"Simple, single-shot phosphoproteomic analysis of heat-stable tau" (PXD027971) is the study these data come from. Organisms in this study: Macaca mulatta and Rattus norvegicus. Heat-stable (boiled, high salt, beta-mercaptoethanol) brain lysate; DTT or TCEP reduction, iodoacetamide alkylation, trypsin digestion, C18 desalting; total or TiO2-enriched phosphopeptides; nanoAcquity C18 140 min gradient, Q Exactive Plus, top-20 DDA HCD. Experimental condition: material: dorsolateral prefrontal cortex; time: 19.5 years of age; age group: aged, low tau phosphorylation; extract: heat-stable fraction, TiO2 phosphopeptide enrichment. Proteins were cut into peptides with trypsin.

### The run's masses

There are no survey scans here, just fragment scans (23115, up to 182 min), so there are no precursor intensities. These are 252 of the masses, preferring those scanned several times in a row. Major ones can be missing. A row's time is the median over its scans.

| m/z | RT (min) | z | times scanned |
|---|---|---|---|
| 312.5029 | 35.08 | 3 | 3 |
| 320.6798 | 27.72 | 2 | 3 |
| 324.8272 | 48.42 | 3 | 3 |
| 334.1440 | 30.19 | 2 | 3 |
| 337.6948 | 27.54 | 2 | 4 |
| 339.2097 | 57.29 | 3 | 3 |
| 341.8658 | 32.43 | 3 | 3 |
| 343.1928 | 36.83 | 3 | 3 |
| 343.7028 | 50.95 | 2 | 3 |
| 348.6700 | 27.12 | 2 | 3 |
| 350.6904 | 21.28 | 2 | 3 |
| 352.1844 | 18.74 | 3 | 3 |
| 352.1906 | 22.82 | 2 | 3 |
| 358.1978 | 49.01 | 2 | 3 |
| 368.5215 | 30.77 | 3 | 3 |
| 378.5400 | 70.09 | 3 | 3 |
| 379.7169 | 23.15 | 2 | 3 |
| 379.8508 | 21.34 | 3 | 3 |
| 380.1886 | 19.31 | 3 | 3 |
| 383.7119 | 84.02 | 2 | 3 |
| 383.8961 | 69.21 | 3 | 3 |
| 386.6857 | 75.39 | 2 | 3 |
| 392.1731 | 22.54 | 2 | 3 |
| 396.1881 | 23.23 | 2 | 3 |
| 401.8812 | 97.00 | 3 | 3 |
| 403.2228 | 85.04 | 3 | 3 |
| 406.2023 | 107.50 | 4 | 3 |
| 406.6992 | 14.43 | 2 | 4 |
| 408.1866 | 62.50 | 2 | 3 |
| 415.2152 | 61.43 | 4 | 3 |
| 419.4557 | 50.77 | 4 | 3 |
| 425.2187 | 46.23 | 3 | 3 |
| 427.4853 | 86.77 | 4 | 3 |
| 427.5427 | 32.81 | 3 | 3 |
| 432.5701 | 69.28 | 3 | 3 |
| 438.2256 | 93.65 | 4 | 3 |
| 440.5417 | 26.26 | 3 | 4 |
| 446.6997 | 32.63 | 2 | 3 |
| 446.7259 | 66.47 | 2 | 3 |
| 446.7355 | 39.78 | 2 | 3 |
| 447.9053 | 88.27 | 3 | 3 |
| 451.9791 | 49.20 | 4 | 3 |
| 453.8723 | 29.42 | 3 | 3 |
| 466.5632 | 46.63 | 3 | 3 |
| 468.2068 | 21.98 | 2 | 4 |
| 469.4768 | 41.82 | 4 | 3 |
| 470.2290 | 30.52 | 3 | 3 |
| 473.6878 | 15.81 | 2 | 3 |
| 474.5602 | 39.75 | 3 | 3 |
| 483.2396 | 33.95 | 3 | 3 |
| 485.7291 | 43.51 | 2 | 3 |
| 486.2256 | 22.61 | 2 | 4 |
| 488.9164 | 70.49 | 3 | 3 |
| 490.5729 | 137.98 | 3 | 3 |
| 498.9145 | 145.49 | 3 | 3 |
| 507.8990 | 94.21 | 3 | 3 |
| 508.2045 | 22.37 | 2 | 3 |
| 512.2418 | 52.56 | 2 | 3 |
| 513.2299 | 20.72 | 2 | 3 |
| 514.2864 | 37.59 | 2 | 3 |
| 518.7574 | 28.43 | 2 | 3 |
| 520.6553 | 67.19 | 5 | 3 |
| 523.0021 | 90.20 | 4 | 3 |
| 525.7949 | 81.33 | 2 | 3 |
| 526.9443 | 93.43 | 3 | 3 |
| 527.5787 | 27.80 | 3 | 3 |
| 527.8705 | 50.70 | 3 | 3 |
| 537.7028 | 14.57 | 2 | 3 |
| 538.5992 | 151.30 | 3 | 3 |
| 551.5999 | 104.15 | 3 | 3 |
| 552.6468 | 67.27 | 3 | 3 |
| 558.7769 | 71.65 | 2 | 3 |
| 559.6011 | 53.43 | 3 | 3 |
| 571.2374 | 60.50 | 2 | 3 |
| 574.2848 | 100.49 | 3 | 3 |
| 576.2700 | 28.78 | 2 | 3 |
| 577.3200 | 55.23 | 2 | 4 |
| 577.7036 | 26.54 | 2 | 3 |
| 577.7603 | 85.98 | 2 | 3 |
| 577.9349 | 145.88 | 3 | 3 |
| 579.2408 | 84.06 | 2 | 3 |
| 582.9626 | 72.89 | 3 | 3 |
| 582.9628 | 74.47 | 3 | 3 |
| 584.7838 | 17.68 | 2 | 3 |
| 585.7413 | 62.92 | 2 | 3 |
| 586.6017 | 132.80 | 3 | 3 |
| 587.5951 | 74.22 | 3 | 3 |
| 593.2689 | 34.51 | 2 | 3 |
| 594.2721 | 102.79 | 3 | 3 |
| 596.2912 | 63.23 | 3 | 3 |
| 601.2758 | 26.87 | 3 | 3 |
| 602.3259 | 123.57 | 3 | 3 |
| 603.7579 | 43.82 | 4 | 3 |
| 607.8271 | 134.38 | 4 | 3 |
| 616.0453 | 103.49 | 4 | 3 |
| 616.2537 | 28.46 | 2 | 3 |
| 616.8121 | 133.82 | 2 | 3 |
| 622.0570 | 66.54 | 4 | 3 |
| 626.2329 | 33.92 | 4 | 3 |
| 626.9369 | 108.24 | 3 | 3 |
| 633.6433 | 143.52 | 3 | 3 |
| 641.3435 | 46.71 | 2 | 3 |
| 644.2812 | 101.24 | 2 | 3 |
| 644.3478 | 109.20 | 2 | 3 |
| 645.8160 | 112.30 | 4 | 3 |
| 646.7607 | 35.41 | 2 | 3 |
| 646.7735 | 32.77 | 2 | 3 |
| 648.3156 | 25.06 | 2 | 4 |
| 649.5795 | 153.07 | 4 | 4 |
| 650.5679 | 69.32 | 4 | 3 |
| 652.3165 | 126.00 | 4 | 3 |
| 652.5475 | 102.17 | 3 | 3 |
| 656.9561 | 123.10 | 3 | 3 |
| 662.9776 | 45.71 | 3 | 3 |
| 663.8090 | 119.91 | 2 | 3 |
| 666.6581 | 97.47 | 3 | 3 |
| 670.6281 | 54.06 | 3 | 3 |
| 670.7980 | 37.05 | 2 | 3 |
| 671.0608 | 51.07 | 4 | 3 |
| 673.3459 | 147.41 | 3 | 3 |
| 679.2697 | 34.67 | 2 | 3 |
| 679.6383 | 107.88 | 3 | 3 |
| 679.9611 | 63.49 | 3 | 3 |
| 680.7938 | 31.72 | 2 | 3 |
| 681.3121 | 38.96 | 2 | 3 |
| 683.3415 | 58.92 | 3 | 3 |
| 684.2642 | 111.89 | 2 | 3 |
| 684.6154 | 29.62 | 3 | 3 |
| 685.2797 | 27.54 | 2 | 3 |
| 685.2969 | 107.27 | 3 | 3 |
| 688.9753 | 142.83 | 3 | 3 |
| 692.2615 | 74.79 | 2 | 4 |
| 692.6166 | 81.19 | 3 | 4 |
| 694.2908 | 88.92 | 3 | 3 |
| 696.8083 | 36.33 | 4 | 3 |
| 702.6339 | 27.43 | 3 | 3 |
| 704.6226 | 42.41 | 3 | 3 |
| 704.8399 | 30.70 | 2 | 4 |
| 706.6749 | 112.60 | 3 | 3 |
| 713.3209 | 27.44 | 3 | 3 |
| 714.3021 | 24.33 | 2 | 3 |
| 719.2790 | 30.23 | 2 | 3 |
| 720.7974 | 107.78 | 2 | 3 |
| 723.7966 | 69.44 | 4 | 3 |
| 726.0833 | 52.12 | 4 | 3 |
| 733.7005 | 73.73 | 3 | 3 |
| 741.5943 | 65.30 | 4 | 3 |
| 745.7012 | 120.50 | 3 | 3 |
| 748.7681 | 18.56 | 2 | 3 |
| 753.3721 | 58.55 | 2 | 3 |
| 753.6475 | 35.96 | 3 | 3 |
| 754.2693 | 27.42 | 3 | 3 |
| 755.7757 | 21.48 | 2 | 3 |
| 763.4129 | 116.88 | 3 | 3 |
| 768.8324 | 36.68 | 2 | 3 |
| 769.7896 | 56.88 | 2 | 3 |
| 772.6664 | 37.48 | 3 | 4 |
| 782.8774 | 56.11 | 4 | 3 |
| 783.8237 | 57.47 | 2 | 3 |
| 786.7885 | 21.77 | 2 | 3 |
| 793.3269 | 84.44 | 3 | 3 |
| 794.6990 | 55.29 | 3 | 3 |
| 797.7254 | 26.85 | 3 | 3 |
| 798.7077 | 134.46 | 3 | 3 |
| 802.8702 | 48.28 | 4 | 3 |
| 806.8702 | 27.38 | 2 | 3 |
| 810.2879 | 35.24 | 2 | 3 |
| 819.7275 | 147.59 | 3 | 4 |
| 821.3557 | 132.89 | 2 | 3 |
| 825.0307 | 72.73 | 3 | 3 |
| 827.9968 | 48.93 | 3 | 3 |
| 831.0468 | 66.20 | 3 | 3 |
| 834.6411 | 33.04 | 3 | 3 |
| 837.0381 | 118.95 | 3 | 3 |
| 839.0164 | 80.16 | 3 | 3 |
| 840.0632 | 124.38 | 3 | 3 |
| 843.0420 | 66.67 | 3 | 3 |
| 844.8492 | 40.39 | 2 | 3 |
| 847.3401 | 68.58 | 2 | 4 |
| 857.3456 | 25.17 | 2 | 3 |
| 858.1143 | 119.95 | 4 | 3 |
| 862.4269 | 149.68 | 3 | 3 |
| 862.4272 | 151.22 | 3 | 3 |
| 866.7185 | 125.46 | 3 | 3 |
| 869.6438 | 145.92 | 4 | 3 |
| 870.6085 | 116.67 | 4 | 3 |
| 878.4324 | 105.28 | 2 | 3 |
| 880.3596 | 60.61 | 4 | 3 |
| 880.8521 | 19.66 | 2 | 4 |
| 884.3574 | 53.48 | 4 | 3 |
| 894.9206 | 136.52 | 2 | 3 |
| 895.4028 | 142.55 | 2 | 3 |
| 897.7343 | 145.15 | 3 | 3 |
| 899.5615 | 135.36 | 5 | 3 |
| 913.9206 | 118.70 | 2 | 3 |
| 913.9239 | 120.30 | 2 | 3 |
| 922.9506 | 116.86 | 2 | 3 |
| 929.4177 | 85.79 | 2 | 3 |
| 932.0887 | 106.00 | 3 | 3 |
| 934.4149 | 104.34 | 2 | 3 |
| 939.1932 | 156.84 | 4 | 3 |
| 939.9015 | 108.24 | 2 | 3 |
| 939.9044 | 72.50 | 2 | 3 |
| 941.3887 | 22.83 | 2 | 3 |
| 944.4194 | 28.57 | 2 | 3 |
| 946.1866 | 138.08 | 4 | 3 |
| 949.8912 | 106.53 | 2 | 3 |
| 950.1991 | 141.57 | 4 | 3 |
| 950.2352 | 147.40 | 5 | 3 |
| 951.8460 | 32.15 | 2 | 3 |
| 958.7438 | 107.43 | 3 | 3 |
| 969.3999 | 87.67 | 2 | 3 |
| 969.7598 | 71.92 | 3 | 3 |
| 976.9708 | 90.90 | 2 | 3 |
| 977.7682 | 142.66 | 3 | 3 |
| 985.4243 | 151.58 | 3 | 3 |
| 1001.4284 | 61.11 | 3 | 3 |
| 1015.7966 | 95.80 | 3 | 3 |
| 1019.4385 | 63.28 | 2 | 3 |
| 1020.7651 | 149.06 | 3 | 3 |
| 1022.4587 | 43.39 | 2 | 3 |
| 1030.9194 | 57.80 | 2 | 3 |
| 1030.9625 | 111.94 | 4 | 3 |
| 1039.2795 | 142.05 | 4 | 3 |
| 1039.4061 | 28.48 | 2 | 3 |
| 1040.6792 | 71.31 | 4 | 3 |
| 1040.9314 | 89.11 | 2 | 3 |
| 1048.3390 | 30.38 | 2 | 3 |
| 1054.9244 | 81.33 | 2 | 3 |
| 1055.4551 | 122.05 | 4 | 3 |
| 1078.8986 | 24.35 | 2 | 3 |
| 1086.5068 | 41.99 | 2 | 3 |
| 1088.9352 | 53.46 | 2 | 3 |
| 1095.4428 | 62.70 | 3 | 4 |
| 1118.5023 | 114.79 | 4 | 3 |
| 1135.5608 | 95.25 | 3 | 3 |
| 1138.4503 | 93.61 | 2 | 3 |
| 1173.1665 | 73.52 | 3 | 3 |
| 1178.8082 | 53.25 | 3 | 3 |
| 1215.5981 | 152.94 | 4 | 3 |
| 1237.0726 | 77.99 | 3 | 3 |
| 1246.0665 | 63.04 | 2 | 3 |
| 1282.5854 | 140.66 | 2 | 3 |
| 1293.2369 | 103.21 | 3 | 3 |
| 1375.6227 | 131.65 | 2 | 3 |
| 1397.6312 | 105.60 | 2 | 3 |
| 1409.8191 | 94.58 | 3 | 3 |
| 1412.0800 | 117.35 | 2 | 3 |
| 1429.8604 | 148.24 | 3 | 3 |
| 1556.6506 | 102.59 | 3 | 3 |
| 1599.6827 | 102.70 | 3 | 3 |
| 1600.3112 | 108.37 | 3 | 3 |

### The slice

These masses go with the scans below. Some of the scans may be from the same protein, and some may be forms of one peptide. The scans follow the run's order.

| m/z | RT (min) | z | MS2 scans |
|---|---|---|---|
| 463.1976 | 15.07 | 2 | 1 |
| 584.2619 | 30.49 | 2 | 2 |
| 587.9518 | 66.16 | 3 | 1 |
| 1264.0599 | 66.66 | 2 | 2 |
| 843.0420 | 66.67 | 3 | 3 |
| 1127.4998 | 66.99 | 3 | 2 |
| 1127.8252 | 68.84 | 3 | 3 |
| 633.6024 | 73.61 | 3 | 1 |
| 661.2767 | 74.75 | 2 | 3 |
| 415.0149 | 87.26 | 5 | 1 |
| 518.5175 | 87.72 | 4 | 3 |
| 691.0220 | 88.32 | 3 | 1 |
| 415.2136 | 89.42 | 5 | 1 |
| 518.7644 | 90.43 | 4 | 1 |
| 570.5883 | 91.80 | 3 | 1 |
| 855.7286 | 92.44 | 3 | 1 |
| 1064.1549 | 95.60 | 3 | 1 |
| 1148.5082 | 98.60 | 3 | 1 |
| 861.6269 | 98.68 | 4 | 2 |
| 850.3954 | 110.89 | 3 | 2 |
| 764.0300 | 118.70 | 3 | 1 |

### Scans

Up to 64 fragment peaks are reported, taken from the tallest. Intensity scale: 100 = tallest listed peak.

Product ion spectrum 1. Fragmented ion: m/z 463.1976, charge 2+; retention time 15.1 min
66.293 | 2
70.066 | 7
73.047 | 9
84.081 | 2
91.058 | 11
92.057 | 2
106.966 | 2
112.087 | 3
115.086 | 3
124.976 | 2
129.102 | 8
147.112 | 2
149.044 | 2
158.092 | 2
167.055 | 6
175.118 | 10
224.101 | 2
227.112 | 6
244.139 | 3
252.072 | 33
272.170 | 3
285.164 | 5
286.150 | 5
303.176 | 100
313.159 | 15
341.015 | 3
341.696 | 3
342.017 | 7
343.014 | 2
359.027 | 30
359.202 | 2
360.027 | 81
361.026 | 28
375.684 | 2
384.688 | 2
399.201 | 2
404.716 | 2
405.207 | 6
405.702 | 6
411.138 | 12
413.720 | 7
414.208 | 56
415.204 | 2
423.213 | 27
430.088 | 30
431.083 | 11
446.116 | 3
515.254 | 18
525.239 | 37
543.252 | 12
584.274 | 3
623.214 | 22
Ranking:
1. SRS[Phospho]PDQR | 0.95
Labelled peaks: 70.066 immonium P, 112.087 immonium R-NH3, 158.092 y1-NH3, 175.118 y1, 227.112 b2-NH3, 244.139 b2, 285.164 y2-H2O, 286.150 y2-NH3, 303.176 y2, 313.159 b3-H3PO4, 411.138 b3, 414.208 precursor-H3PO4++, 515.254 y4, 525.239 b5-H3PO4, 584.274 y5-H3PO4, 623.214 b5

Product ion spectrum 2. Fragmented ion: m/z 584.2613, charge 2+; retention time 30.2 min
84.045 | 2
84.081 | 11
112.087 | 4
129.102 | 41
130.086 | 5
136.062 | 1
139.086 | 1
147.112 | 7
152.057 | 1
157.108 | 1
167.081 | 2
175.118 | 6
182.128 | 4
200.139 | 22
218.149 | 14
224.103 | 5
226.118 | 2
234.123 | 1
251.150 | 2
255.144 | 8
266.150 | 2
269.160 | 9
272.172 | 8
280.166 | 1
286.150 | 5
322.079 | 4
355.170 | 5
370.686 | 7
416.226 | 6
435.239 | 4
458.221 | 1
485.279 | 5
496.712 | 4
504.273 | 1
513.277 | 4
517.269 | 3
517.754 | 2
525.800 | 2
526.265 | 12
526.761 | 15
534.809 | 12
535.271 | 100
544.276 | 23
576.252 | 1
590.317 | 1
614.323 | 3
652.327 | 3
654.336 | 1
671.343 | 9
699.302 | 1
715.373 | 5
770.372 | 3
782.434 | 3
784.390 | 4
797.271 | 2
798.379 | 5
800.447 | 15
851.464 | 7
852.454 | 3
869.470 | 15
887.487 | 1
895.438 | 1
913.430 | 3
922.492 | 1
Ranking:
1. RES[Phospho]TENVPR | 0.98
Labelled peaks: 84.045 immonium E-H2O, 112.087 immonium R-NH3, 157.108 y1-H2O, 175.118 y1, 255.144 y2-NH3, 272.172 y2, 286.150 b2, 355.170 b3-H3PO4, 485.279 y4, 535.271 precursor-H3PO4++, 614.323 y5, 699.302 b6-H3PO4, 715.373 y6, 784.390 y7-H3PO4, 797.271 b6, 798.379 b7-H3PO4, 895.438 b8-H3PO4, 913.430 y8-H3PO4

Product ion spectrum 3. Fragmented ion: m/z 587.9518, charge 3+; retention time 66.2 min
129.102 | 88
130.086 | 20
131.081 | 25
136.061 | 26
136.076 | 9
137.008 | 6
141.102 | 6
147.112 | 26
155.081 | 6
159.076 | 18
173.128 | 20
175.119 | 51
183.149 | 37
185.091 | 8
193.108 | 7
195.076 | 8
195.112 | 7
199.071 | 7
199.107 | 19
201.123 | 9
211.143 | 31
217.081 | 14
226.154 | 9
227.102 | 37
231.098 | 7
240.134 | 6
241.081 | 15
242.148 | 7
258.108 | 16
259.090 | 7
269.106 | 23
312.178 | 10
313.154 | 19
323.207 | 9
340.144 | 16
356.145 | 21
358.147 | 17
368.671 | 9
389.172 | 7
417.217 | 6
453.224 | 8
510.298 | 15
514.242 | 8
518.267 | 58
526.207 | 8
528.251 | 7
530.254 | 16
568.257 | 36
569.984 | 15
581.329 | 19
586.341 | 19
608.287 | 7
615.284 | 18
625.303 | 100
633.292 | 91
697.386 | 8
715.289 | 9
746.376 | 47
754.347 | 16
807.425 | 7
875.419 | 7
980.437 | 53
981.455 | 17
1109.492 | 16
Ranking:
1. GGSPIIQEPEEPSEHR | 0.90
Labelled peaks: 175.119 y1, 312.178 y2, 313.154 y5++, 356.145 int. EPE, 368.671 y6-H2O++, 528.251 y4, 581.329 int. PIIQE, 625.303 y5, 754.347 y6, 980.437 y8, 1109.492 y9
Further peaks fit a co-eluting peptide: HMALDM[Oxidation]GNEIDTQNR (3+), giving 269.106 b2, 340.144 b3, 417.217 y3, 453.224 b4, 518.267 y4, 568.257 b5, 633.292 y5, 715.289 b6, 746.376 y6, 875.419 y7

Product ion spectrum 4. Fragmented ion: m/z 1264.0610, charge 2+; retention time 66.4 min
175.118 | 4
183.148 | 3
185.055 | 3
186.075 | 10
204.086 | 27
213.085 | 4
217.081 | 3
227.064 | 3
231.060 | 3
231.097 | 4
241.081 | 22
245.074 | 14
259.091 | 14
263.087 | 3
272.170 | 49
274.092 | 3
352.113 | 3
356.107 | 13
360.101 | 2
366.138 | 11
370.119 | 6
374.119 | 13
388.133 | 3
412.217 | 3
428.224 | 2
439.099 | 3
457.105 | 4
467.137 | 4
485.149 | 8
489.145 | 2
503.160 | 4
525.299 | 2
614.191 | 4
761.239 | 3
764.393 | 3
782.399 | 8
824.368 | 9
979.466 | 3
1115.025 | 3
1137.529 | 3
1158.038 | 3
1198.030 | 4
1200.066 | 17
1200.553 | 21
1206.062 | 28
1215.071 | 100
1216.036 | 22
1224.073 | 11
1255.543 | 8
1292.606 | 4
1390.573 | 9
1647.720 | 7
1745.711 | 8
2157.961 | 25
Compared with scan 3, this peptide measures about 765.27 Da heavier. Recurring here: scan 3's y1. Shifted by that mass: scan 3's y5 to 1390.573 (y11 here), y8 to 1745.711 (y14 here).
Ranking:
1. GGSPIIQEPEEPSEHREESS[Phospho]PR | 0.85
2. other | 0.15
Labelled peaks: 175.118 y1, 217.081 int. SE, 231.097 int. EE-CO, 241.081 int. EE-H2O, 259.091 int. EE, 272.170 y2, 412.217 b5, 428.224 y4-H3PO4, 525.299 b6, 764.393 b8-H2O, 782.399 b8, 824.368 y14-H3PO4++, 979.466 y8-H3PO4, 1137.529 b11, 1158.038 y20-H3PO4++, 1198.030 y20-H2O++, 1215.071 precursor-H3PO4++, 1255.543 precursor-NH3++, 1292.606 y11-H3PO4, 1390.573 y11, 1647.720 y14-H3PO4, 1745.711 y14, 2157.961 b20-H3PO4

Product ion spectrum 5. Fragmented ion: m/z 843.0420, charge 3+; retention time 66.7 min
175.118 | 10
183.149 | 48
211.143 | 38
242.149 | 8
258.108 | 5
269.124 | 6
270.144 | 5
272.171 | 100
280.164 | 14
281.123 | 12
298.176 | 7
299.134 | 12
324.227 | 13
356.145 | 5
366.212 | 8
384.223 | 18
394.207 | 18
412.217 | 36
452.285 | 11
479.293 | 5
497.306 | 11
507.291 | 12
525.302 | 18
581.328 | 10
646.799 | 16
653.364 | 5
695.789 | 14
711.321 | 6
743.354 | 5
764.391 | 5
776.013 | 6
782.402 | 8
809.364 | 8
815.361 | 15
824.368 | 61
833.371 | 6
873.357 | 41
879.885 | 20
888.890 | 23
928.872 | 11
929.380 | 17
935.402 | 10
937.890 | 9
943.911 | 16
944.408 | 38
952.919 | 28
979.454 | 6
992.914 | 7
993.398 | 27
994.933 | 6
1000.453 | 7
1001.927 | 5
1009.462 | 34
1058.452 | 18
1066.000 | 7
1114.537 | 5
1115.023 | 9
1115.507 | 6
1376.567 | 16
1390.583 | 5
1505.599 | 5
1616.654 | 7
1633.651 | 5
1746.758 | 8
The same neutral mass as scan 4, at another charge and at about the same time. The peaks in common include that scan's b5, b6, b8, y1, y2 and y11.
Ranking:
1. GGSPIIQEPEEPSEHREESS[Phospho]PR | 0.85
2. GGSPIIQEPEEPSEHREES[Phospho]SPR | 0.05
3. GGSPIIQEPEEPS[Phospho]EHREESSPR | 0.05
Labelled peaks for the first candidate: 175.118 y1, 183.149 int. PI-CO, 211.143 int. PI, 242.149 int. IQ, 258.108 int. QE, 272.171 y2, 280.164 int. SPI-H2O, 281.123 b4-H2O, 298.176 int. SPI, 299.134 b4, 324.227 int. PII, 356.145 int. EPE, 384.223 a5, 394.207 b5-H2O, 412.217 b5, 452.285 int. PIIQ, 497.306 a6, 507.291 b6-H2O, 525.302 b6, 581.328 int. PIIQE, 646.799 y11-H3PO4++, 653.364 b7, 695.789 y11++, 711.321 y12-H3PO4++, 764.391 b8-H2O, 776.013 y19+++, 782.402 b8, 824.368 y14-H3PO4++, 873.357 y14++, 888.890 y15-H3PO4++, 928.872 y15-H2O++, 929.380 y15-H2O++ M+1, 952.919 y16-H3PO4++, 993.398 y16-NH3++, 1009.462 y17-H3PO4++, 1058.452 y17++, 1066.000 y18-H3PO4++, 1114.537 y19-H3PO4++, 1390.583 y11

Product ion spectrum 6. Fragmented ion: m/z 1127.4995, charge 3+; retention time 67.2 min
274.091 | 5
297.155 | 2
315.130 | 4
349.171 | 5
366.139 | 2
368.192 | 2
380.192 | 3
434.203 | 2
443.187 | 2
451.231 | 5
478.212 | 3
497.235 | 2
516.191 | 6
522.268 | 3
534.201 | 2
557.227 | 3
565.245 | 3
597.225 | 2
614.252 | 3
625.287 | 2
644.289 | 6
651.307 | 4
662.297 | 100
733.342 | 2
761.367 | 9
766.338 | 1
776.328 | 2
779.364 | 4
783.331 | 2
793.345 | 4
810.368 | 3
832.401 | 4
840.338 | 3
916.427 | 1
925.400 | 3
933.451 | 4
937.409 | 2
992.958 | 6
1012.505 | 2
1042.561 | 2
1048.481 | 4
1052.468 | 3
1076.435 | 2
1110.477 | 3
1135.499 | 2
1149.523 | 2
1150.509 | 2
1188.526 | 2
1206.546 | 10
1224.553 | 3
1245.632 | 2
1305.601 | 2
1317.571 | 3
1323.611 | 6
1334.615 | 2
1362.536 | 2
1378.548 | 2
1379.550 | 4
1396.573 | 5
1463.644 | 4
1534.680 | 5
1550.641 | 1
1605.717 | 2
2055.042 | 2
Ranking:
1. NAEQNGPVDGQGDNPGPQAAEQGTDTAVPSESDK | 0.99
Labelled peaks: 297.155 int. PQA, 315.130 b3, 349.171 y3, 368.192 int. NGPV, 380.192 int. PGPQ, 443.187 b4, 451.231 int. PGPQA, 478.212 y4, 497.235 int. PVDGQ, 516.191 int. PSESD, 522.268 int. PGPQAA, 557.227 b5, 565.245 y5, 597.225 b6-NH3, 614.252 b6, 644.289 y6-H2O, 662.297 y6, 761.367 y7, 793.345 b8-NH3, 810.368 b8, 832.401 y8, 916.427 y9-NH3, 925.400 b9, 933.451 y9, 992.958 y20++, 1048.481 y10, 1110.477 b11, 1149.523 y11, 1188.526 y12-H2O, 1206.546 y12, 1317.571 y13-NH3, 1334.615 y13, 1378.548 b14-H2O, 1379.550 b14-NH3, 1396.573 b14, 1463.644 y14, 1534.680 y15, 1550.641 b16, 1605.717 y16

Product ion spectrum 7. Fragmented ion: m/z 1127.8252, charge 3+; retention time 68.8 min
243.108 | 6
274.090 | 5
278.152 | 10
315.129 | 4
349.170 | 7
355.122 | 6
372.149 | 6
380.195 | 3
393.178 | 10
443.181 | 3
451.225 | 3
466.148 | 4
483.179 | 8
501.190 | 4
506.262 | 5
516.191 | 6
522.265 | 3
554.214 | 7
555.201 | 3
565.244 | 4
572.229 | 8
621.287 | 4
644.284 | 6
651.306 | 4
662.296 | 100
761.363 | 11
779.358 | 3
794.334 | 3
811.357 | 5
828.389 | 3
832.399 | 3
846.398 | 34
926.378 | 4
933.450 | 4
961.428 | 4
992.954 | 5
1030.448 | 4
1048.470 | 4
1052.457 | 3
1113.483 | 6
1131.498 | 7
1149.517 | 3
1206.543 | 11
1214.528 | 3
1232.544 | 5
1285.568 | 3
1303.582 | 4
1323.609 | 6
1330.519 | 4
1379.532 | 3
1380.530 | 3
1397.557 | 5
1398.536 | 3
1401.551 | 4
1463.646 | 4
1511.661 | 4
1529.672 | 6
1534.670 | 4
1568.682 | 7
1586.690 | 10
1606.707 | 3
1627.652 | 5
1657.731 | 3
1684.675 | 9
Relative to scan 6, this peptide measures about 0.98 Da heavier. Recurring here: scan 6's y8, y9, y10, y11, y12, y14, y15 and y20++. Moved by the same mass: that scan's b8 to 811.357, b9 to 926.378, b14 to 1397.557.
Ranking:
1. NAEQN[Deamidated]GPVDGQGDNPGPQAAEQGTDTAVPSESDK | 0.85
2. other | 0.15
Labelled peaks: 243.108 int. GQG, 315.129 b3, 349.170 y3, 443.181 b4, 451.225 int. PGPQA, 516.191 int. PSESD, 522.265 int. PGPQAA, 565.244 y5, 644.284 y6-H2O, 662.296 y6, 761.363 y7, 794.334 b8-NH3, 811.357 b8, 832.399 y8, 926.378 b9, 933.450 y9, 992.954 y20++, 1048.470 y10, 1131.498 y11-H2O, 1149.517 y11, 1206.543 y12, 1379.532 b14-H2O, 1380.530 b14-NH3, 1397.557 b14, 1463.646 y14, 1534.670 y15

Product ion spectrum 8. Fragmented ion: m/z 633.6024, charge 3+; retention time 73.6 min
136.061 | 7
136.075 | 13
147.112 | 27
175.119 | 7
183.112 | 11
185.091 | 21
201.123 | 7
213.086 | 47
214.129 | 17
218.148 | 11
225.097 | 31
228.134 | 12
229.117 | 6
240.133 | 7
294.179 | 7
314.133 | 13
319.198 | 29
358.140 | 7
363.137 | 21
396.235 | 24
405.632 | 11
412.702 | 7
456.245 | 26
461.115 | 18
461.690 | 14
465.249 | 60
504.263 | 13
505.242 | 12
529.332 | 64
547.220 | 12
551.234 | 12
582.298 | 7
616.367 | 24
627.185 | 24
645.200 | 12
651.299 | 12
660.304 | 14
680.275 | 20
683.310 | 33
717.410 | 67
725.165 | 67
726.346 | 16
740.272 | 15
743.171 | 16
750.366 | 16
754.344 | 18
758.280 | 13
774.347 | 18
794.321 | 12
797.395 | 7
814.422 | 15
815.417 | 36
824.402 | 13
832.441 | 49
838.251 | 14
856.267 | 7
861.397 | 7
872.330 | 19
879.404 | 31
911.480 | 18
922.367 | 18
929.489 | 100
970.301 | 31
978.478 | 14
Ranking:
1. SHS[Phospho]S[Phospho]PSLNPDTSPITAK | 0.90
Labelled peaks: 147.112 y1, 185.091 int. PS, 201.123 y2-NH3, 213.086 int. PD, 218.148 y2, 225.097 b2, 228.134 int. LN, 314.133 int. PDT, 319.198 y3, 456.245 y9-H2O++, 461.115 b4-H3PO4, 465.249 y9++, 529.332 y5, 616.367 y6, 645.200 b6-H3PO4, 717.410 y7, 725.165 b6-H2O, 743.171 b6, 754.344 y14++, 758.280 b7-H3PO4, 814.422 y8-H2O, 815.417 y8-NH3, 832.441 y8, 838.251 b7-H2O, 856.267 b7, 872.330 b8-H3PO4, 911.480 y9-H2O, 929.489 y9, 970.301 b8

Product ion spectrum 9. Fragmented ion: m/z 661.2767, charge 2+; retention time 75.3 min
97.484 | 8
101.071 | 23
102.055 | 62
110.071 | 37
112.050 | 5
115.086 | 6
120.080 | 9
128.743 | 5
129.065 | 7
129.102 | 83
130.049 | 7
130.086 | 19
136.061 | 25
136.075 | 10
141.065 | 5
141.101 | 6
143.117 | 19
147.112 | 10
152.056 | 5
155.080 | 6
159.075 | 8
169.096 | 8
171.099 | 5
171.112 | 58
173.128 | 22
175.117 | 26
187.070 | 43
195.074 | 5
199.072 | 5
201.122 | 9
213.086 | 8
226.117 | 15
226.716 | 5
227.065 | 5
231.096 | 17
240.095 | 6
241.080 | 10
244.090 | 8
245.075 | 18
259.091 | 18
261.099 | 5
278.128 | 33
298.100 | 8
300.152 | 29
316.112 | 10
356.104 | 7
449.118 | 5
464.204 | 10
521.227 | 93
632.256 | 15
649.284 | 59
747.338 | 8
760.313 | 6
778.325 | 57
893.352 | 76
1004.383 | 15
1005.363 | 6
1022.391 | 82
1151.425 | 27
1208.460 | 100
Ranking: unassigned

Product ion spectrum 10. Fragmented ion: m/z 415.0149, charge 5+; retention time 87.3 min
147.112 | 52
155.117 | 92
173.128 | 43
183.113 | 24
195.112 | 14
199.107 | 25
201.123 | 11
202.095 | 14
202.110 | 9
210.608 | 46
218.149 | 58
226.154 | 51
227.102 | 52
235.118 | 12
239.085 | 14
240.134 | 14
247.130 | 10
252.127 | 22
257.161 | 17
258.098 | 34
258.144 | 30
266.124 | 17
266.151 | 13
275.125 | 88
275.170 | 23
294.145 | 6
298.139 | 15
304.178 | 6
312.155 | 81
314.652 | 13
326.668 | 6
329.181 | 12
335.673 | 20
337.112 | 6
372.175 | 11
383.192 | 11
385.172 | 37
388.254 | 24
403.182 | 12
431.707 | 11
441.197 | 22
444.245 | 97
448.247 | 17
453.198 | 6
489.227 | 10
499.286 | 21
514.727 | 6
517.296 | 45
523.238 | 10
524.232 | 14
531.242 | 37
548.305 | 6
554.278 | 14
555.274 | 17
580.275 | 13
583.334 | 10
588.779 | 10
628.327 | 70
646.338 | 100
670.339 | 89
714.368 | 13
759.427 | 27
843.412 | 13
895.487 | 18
Ranking:
1. HHQQPPHNSLPKPEPEAK | 0.99
Labelled peaks: 147.112 y1, 201.123 y2-NH3, 202.095 b3++, 218.149 y2, 247.130 a2, 266.124 b4++, 275.125 b2, 298.139 int. PEA, 314.652 b5++, 326.668 y6-H2O++, 329.181 y3-H2O, 335.673 y6++, 385.172 b3-H2O, 403.182 b3, 431.707 b7++, 444.245 y4, 448.247 y8++, 453.198 int. PEPE, 523.238 b9-H2O++, 524.232 int. PEPEA, 531.242 b4, 548.305 y10++, 555.274 y5-H2O, 580.275 b10-NH3++, 588.779 b10++, 670.339 y6, 895.487 y8

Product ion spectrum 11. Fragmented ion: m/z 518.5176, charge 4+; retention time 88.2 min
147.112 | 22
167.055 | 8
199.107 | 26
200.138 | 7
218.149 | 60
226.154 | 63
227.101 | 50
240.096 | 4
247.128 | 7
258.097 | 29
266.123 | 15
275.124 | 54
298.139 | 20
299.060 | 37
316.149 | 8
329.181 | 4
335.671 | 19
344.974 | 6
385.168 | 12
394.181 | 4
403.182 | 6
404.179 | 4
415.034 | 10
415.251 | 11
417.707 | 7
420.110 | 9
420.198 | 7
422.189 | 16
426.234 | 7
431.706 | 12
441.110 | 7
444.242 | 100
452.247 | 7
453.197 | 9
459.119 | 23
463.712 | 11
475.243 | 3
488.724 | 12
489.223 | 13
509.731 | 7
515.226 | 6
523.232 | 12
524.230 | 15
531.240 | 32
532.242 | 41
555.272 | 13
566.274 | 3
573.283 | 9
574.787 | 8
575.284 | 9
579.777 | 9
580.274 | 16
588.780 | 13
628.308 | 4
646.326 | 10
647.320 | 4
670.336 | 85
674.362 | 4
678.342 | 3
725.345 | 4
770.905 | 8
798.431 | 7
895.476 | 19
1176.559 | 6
Same neutral mass as scan 10, in a different charge state. The peaks in common include that scan's b7++, b10++, y1, y2, y4, y6, y6++ and y8.
Ranking:
1. HHQQPPHNSLPKPEPEAK | 0.99
Labelled peaks: 147.112 y1, 199.107 int. PE-CO, 200.138 y2-H2O, 218.149 y2, 226.154 int. PK, 227.101 int. PE, 247.128 a2, 266.123 b4++, 275.124 b2, 298.139 int. PEA, 329.181 y3-H2O, 335.671 y6++, 385.168 b3-H2O, 394.181 int. HQQ, 403.182 b3, 426.234 y4-H2O, 431.706 b7++, 444.242 y4, 452.247 int. PKPE, 453.197 int. PEPE, 488.724 b8++, 489.223 b8++ M+1, 523.232 b9-H2O++, 524.230 int. PEPEA, 531.240 b4, 532.242 b9++, 555.272 y5-H2O, 573.283 y5, 579.777 b10-H2O++, 580.274 b10-NH3++, 588.780 b10++, 628.308 b11-H2O++, 646.326 int. PPHNSL, 670.336 y6, 678.342 int. PKPEPE, 725.345 b6, 770.905 y14++, 798.431 y7, 895.476 y8, 1176.559 b10

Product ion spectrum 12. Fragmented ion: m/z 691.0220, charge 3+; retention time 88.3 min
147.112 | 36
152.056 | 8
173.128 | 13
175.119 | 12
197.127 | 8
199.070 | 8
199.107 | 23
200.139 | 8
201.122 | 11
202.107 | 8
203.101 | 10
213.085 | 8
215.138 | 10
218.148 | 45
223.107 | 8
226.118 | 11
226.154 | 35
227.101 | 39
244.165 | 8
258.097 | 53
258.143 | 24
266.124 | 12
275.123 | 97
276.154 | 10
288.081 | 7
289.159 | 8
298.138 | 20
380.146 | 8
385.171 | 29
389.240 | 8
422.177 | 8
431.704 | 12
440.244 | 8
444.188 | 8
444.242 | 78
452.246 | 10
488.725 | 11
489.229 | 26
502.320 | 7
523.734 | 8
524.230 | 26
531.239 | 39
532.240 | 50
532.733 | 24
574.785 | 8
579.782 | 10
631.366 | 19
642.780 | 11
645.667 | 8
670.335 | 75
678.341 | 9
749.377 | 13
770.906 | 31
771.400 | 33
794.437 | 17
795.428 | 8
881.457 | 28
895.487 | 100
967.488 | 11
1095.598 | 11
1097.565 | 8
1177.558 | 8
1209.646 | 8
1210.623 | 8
The same neutral mass as scan 11, in a different charge state and at about the same time. Recurring here: that scan's b8++, b9++, y1, y2, y4, y6, y8 and y14++.
Ranking:
1. HHQQPPHNSLPKPEPEAK | 0.99
Labelled peaks: 147.112 y1, 199.107 int. PE-CO, 200.139 y2-H2O, 201.122 y2-NH3, 218.148 y2, 226.118 int. QP, 226.154 int. PK, 227.101 int. PE, 266.124 b4++, 275.123 b2, 298.138 int. PEA, 385.171 b3-H2O, 431.704 b7++, 444.242 y4, 452.246 int. PKPE, 488.725 b8++, 524.230 int. PEPEA, 531.239 b4, 532.240 b9++, 579.782 b10-H2O++, 670.335 y6, 678.341 int. PKPEPE, 770.906 y14++, 895.487 y8, 967.488 y17++, 1095.598 y10, 1209.646 y11

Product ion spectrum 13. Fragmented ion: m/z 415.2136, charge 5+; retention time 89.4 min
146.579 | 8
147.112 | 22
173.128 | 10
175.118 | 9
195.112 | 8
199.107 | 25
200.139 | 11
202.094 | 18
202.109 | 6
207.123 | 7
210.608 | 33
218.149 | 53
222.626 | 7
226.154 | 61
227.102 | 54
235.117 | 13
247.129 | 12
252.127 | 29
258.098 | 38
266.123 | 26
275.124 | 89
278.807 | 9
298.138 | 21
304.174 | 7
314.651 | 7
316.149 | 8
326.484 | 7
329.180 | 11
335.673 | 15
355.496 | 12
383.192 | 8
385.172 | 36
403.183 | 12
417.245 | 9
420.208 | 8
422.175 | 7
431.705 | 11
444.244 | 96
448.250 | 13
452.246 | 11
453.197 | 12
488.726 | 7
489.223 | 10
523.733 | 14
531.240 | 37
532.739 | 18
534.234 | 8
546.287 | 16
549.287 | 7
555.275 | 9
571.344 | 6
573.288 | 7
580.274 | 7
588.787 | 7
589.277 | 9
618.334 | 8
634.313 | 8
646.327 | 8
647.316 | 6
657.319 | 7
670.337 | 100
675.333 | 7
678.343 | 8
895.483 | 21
Against scan 12, the neutral mass is about 0.99 Da heavier. Shared peaks include that scan's b4, b4++, b7++, y1, y2, y4, y6 and y8. Moved by the same mass, divided by the ion's charge: that scan's b8++ to 489.223, b9++ to 532.739.
Ranking:
1. HHQQPPHN[Deamidated]SLPKPEPEAK | 0.55
2. HHQQPPHNSLPKPEPEAK at M+1 | 0.40
Labelled peaks for the first candidate: 147.112 y1, 195.112 int. PP, 199.107 int. PE-CO, 200.139 y2-H2O, 202.094 b3++, 207.123 int. PH-CO, 218.149 y2, 222.626 y4++, 226.154 int. PK, 227.102 int. PE, 235.117 int. PH, 247.129 a2, 266.123 b4++, 275.124 b2, 298.138 int. PEA, 314.651 b5++, 316.149 int. N[Deamidated]SL, 326.484 b8+++, 329.180 y3-H2O, 335.673 y6++, 355.496 b9+++, 385.172 b3-H2O, 403.183 b3, 431.705 b7++, 444.244 y4, 448.250 y8++, 452.246 int. PKPE, 453.197 int. PEPE, 489.223 b8++, 523.733 b9-H2O++, 531.240 b4, 532.739 b9++, 555.275 y5-H2O, 573.288 y5, 580.274 b10-H2O++, 589.277 b10++, 647.316 int. PPHN[Deamidated]SL, 670.337 y6, 678.343 int. PKPEPE, 895.483 y8

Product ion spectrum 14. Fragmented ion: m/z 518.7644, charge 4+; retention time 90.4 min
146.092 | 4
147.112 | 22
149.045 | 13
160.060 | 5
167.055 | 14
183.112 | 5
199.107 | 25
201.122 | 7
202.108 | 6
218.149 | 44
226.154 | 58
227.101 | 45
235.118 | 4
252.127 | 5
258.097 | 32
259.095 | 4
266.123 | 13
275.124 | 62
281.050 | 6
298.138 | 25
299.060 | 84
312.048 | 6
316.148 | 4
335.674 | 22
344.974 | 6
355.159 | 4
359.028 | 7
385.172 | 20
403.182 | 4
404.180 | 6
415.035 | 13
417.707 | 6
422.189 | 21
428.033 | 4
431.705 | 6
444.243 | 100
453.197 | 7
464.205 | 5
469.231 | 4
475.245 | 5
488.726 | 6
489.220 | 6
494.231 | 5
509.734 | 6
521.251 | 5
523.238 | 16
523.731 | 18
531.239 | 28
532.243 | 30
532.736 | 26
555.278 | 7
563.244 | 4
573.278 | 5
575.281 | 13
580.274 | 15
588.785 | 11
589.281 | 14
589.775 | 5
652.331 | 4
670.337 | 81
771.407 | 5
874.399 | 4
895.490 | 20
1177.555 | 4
Relative to scan 12, this peptide measures about 0.98 Da heavier. Recurring here: scan 12's b4, b4++, b7++, y1, y2, y4, y6 and y8. Shifted by that mass, divided by the ion's charge: that scan's b8++ to 489.220, b9++ to 532.736, y14++ to 771.407.
Ranking:
1. HHQQPPHN[Deamidated]SLPKPEPEAK | 0.50
2. HHQQPPHNSLPKPEPEAK at M+1 | 0.40
Labelled peaks for the first candidate: 147.112 y1, 199.107 int. PE-CO, 201.122 y2-NH3, 218.149 y2, 226.154 int. PK, 227.101 int. PE, 235.118 int. PH, 266.123 b4++, 275.124 b2, 298.138 int. PEA, 316.148 int. N[Deamidated]SL, 335.674 y6++, 385.172 b3-H2O, 403.182 b3, 431.705 b7++, 444.243 y4, 453.197 int. PEPE, 489.220 b8++, 523.731 b9-H2O++, 531.239 b4, 532.736 b9++, 555.278 y5-H2O, 573.278 y5, 580.274 b10-H2O++, 589.281 b10++, 652.331 y6-H2O, 670.337 y6, 771.407 y14++, 895.490 y8, 1177.555 b10

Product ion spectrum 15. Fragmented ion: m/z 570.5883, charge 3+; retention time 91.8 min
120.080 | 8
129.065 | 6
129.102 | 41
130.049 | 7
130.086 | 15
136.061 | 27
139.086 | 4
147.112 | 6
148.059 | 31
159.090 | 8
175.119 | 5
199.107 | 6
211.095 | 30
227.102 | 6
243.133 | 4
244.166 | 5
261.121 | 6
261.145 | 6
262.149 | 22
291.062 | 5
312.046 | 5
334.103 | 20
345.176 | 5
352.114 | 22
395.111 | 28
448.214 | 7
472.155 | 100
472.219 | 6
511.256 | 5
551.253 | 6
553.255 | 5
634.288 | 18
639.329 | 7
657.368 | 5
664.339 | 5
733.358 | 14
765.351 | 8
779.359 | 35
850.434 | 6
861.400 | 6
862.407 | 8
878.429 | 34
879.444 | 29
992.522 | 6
Ranking: no reliable match

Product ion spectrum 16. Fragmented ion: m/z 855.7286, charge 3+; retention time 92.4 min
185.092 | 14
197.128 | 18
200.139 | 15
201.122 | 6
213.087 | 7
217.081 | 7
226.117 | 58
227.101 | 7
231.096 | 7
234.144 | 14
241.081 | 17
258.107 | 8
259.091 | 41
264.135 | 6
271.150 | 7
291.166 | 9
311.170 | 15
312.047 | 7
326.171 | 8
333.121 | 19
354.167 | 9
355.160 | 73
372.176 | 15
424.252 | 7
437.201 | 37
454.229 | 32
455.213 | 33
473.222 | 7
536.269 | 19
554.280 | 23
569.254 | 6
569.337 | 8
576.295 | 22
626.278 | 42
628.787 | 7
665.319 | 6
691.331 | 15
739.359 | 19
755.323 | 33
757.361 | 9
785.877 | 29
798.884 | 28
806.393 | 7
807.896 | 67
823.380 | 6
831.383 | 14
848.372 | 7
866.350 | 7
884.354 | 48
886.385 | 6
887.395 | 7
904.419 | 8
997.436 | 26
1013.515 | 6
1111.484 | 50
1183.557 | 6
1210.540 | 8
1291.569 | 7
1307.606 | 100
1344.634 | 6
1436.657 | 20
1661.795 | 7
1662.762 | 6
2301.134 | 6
Ranking:
1. EEITVQGM[Oxidation]PQEPVNIEEGDGYSK | 0.99
Labelled peaks: 197.128 int. PV, 201.122 int. TV, 226.117 int. PQ, 227.101 int. EP, 231.096 a2, 234.144 y2, 241.081 b2-H2O, 258.107 int. QE, 259.091 b2, 311.170 int. PVN, 326.171 int. EPV, 333.121 int. QGM[Oxidation], 354.167 b3-H2O, 355.160 int. PQE, 372.176 b3, 424.252 int. PVNI, 437.201 y4-NH3, 454.229 y4, 455.213 b4-H2O, 473.222 b4, 554.280 b5-H2O, 569.254 y5, 626.278 y6, 665.319 int. PQEPVN, 739.359 b7-H2O, 755.323 y7, 757.361 b7, 831.383 y15++, 866.350 y8-H2O, 884.354 y8, 886.385 b8-H2O, 887.395 b8-NH3, 904.419 b8, 997.436 y9, 1111.484 y10, 1210.540 y11, 1307.606 y12, 1436.657 y13, 1661.795 y15

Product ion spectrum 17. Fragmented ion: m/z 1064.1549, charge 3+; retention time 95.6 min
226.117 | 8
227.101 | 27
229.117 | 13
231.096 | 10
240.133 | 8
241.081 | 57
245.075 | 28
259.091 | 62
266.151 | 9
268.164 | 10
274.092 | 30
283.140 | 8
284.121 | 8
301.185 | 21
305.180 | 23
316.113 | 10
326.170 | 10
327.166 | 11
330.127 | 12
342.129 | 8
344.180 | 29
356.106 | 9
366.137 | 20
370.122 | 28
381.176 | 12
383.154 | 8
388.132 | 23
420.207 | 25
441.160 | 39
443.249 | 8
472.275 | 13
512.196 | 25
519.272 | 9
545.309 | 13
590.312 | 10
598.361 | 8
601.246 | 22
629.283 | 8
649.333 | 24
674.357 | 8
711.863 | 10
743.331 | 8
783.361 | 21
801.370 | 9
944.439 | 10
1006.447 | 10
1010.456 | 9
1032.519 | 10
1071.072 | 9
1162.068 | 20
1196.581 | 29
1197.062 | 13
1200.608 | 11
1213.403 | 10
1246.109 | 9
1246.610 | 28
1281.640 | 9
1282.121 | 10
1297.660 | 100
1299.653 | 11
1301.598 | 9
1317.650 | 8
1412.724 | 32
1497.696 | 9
Ranking:
1. EEEAAAVS[Phospho]PVEEGEEQKPPAAEELAVDTGK at M+1 | 0.90
Labelled peaks: 229.117 int. VE, 231.096 a2, 240.133 int. PAA, 241.081 b2-H2O, 259.091 b2, 266.151 int. PPA, 305.180 y3, 316.113 int. EEG, 326.170 int. PVE, 330.127 int. EEA, 370.122 b3-H2O, 388.132 b3, 420.207 y4, 441.160 b4-H2O, 512.196 b5-H2O, 519.272 y5, 590.312 y6, 601.246 b6, 649.333 y13++, 1032.519 y10, 1162.068 y22++, 1196.581 y23-H3PO4++, 1200.608 y12, 1246.109 y24-H3PO4++, 1246.610 y24-H3PO4++ M+1, 1281.640 y25-H3PO4++, 1297.660 y13

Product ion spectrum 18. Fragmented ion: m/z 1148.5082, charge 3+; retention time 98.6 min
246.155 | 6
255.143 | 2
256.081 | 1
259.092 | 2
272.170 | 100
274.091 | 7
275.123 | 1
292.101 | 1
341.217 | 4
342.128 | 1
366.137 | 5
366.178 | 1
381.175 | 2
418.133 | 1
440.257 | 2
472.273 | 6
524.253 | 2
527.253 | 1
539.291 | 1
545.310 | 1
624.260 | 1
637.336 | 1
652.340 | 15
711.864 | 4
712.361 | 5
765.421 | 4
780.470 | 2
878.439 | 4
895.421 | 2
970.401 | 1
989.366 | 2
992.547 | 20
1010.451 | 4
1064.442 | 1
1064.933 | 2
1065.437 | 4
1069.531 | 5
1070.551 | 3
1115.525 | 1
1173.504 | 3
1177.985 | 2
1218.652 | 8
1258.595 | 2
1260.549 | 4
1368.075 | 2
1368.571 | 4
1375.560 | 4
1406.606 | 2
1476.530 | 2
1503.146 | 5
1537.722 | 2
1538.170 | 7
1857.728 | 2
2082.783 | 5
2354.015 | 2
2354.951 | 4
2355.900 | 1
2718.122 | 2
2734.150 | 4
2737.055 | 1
Ranking:
1. VQIPVSRPDPEPVS[Phospho]DNEEDSYDEEIHDPR | 0.90
Labelled peaks: 255.143 y2-NH3, 259.092 int. EE, 272.170 y2, 341.217 b3, 342.128 int. DPE, 366.178 int. IHD, 440.257 int. PVSR, 524.253 y4, 545.310 b10++, 637.336 y5, 652.340 int. PVSRPD, 780.470 b7, 895.421 y7, 992.547 b9, 1010.451 y8, 1064.442 y18-H3PO4++, 1173.504 y9, 1218.652 b11, 1260.549 y10, 1375.560 y11, 1503.146 y26-H3PO4++

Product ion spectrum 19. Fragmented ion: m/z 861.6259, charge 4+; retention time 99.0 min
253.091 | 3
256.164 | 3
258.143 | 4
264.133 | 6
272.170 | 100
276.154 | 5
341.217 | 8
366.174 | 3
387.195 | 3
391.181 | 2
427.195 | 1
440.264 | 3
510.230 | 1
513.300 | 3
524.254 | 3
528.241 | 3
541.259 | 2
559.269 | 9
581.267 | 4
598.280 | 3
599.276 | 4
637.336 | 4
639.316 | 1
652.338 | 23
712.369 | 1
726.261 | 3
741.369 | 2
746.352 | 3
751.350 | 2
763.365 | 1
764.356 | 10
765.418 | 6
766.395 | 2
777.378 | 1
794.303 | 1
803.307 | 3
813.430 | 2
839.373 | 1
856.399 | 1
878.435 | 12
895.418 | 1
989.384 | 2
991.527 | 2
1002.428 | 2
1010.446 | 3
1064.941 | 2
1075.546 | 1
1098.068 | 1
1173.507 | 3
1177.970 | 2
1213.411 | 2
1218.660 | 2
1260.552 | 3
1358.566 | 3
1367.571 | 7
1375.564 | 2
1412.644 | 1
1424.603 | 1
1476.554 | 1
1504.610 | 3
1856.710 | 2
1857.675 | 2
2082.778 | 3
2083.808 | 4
Same neutral mass as scan 18, at another charge and at about the same time. The peaks in common include that scan's y2, y4, y5, y7, y8, y9, y10 and y11.
Ranking:
1. VQIPVSRPDPEPVS[Phospho]DNEEDSYDEEIHDPR | 0.85
2. VQIPVS[Phospho]RPDPEPVSDNEEDSYDEEIHDPR | 0.15
Labelled peaks for the first candidate: 253.091 int. HD, 272.170 y2, 341.217 b3, 366.174 int. IHD, 387.195 y3, 524.254 y4, 637.336 y5, 652.338 int. PVSRPD, 895.418 y7, 1010.446 y8, 1173.507 y9, 1218.660 b11, 1260.552 y10, 1358.566 y11-NH3, 1375.564 y11, 1504.610 y12

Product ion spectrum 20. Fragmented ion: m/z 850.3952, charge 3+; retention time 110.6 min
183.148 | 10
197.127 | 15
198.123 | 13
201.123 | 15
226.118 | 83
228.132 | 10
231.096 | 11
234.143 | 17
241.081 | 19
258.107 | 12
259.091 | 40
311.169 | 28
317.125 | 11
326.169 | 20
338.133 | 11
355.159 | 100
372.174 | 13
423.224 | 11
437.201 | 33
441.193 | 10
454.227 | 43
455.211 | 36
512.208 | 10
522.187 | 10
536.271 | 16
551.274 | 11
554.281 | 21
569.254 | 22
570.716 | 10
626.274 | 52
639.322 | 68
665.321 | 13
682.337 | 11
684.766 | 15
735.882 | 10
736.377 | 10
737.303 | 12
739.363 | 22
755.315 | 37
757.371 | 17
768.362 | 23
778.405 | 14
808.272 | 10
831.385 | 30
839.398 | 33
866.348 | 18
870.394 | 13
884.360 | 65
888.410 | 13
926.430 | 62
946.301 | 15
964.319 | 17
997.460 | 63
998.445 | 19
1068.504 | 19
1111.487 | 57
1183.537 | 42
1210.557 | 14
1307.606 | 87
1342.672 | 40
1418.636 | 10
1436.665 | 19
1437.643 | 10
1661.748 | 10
Compared with scan 16, this peptide measures about 16.00 Da lighter. Recurring here: scan 16's y6, y7, y8, y10, y11, y12, y13 and y15++. Shifted by that mass: that scan's b8 to 888.410.
Ranking:
1. EEITVQGMPQEPVNIEEGDGYSK | 0.99
Labelled peaks: 197.127 int. PV, 198.123 int. PQ-CO, 201.123 int. TV, 226.118 int. PQ, 228.132 int. VQ, 231.096 a2, 234.143 y2, 241.081 b2-H2O, 258.107 int. QE, 259.091 b2, 311.169 int. PVN, 317.125 int. QGM, 326.169 int. EPV, 355.159 int. PQE, 372.174 b3, 437.201 y4-NH3, 454.227 y4, 455.211 b4-H2O, 554.281 b5-H2O, 569.254 y5, 626.274 y6, 665.321 int. PQEPVN, 682.337 b6-H2O, 737.303 y7-H2O, 739.363 b7-H2O, 755.315 y7, 757.371 b7, 831.385 y15++, 866.348 y8-H2O, 870.394 b8-H2O, 884.360 y8, 888.410 b8, 1111.487 y10, 1210.557 y11, 1307.606 y12, 1418.636 y13-H2O, 1436.665 y13, 1661.748 y15

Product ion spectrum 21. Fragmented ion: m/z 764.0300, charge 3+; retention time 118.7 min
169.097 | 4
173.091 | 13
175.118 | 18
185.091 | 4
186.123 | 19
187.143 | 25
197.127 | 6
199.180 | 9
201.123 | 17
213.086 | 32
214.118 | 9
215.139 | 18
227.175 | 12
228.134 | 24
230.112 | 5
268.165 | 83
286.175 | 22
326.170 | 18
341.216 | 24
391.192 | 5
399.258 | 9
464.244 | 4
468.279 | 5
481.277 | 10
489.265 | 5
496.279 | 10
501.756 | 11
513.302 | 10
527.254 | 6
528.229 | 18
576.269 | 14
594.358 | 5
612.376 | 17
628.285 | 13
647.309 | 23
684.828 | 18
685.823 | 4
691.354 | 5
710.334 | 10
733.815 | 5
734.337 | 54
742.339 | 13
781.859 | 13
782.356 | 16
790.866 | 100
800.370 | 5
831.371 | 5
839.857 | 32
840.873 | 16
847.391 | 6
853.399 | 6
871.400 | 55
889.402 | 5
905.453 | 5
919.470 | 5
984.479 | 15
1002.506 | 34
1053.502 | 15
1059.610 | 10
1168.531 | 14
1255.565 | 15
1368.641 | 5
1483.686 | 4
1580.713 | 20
Ranking:
1. ATLLNVPDLSDS[Phospho]IHSANASER | 0.98
Labelled peaks: 173.091 b2, 175.118 y1, 185.091 int. PD-CO, 186.123 int. NV-CO, 187.143 int. TL-CO, 197.127 int. VP, 199.180 int. LL-CO, 201.123 int. LS, 213.086 int. PD, 214.118 int. NV, 215.139 int. TL, 227.175 int. LL, 228.134 int. LN, 268.165 b3-H2O, 286.175 b3, 326.170 int. PDL, 341.216 int. LLN, 391.192 y3, 399.258 b4, 496.279 b5-NH3, 513.302 b5, 527.254 y10-H3PO4++, 528.229 int. PDLSD, 576.269 y5, 594.358 b6-H2O, 612.376 b6, 628.285 y12-H3PO4++, 647.309 y6, 684.828 y13-H3PO4++, 733.815 y13++, 734.337 y7, 742.339 y14-H3PO4++, 790.866 y15-H3PO4++, 839.857 y15++, 853.399 y8-H2O, 871.400 y8, 889.402 y16++, 984.479 y9, 1053.502 y10-H3PO4, 1168.531 y11-H3PO4, 1255.565 y12-H3PO4, 1368.641 y13-H3PO4, 1483.686 y14-H3PO4, 1580.713 y15-H3PO4

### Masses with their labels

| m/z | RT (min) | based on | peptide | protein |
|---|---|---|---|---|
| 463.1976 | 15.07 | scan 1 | SRS[Phospho]PDQR | TJP1 |
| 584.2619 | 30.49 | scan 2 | RES[Phospho]TENVPR | NPY |
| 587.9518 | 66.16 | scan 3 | GGSPIIQEPEEPSEHR | ANK2 |
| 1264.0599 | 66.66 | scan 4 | GGSPIIQEPEEPSEHREESS[Phospho]PR | ANK2 |
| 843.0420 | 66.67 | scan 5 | GGSPIIQEPEEPSEHREESS[Phospho]PR (site uncertain) | ANK2 |
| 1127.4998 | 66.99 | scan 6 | NAEQNGPVDGQGDNPGPQAAEQGTDTAVPSESDK | HSPA4 |
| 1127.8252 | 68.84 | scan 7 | NAEQN[Deamidated]GPVDGQGDNPGPQAAEQGTDTAVPSESDK | HSPA4 |
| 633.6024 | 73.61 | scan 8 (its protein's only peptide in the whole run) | SHS[Phospho]S[Phospho]PSLNPDTSPITAK | PSD3 (rests on one peptide) |
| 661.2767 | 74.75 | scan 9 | unlabelled | - |
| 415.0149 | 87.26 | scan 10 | HHQQPPHNSLPKPEPEAK | PLEKHA6 |
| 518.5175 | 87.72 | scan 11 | HHQQPPHNSLPKPEPEAK | PLEKHA6 |
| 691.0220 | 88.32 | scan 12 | HHQQPPHNSLPKPEPEAK | PLEKHA6 |
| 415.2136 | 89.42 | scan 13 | HHQQPPHN[Deamidated]SLPKPEPEAK (uncertain) | PLEKHA6 |
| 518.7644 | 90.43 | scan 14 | HHQQPPHN[Deamidated]SLPKPEPEAK (uncertain) | PLEKHA6 |
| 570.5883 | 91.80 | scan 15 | unlabelled | - |
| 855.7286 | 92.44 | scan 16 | EEITVQGM[Oxidation]PQEPVNIEEGDGYSK | ANK2 |
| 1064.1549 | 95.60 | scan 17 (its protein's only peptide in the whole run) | EEEAAAVS[Phospho]PVEEGEEQKPPAAEELAVDTGK at M+1 | NCOR2 (rests on one peptide) |
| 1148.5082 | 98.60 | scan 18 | VQIPVSRPDPEPVS[Phospho]DNEEDSYDEEIHDPR | TJP1 |
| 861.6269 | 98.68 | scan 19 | VQIPVSRPDPEPVS[Phospho]DNEEDSYDEEIHDPR (site uncertain) | TJP1 |
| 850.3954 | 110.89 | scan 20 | EEITVQGMPQEPVNIEEGDGYSK | ANK2 |
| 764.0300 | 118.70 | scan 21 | ATLLNVPDLSDS[Phospho]IHSANASER | TJP1 |

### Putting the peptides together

- Scans 1, 18, 19 and 21: 3 peptides of Zona occludens protein 1 (TJP1, F7F5R3). These scans cover residues 205-233, 359-379 and 406-412 of its 1860 residues.
- Scans 3, 4, 5, 16 and 20: 3 peptides of Ankyrin 2 (ANK2, F7H4E8). These scans cover residues 3817-3838 and 3943-3965 of its 4045 residues.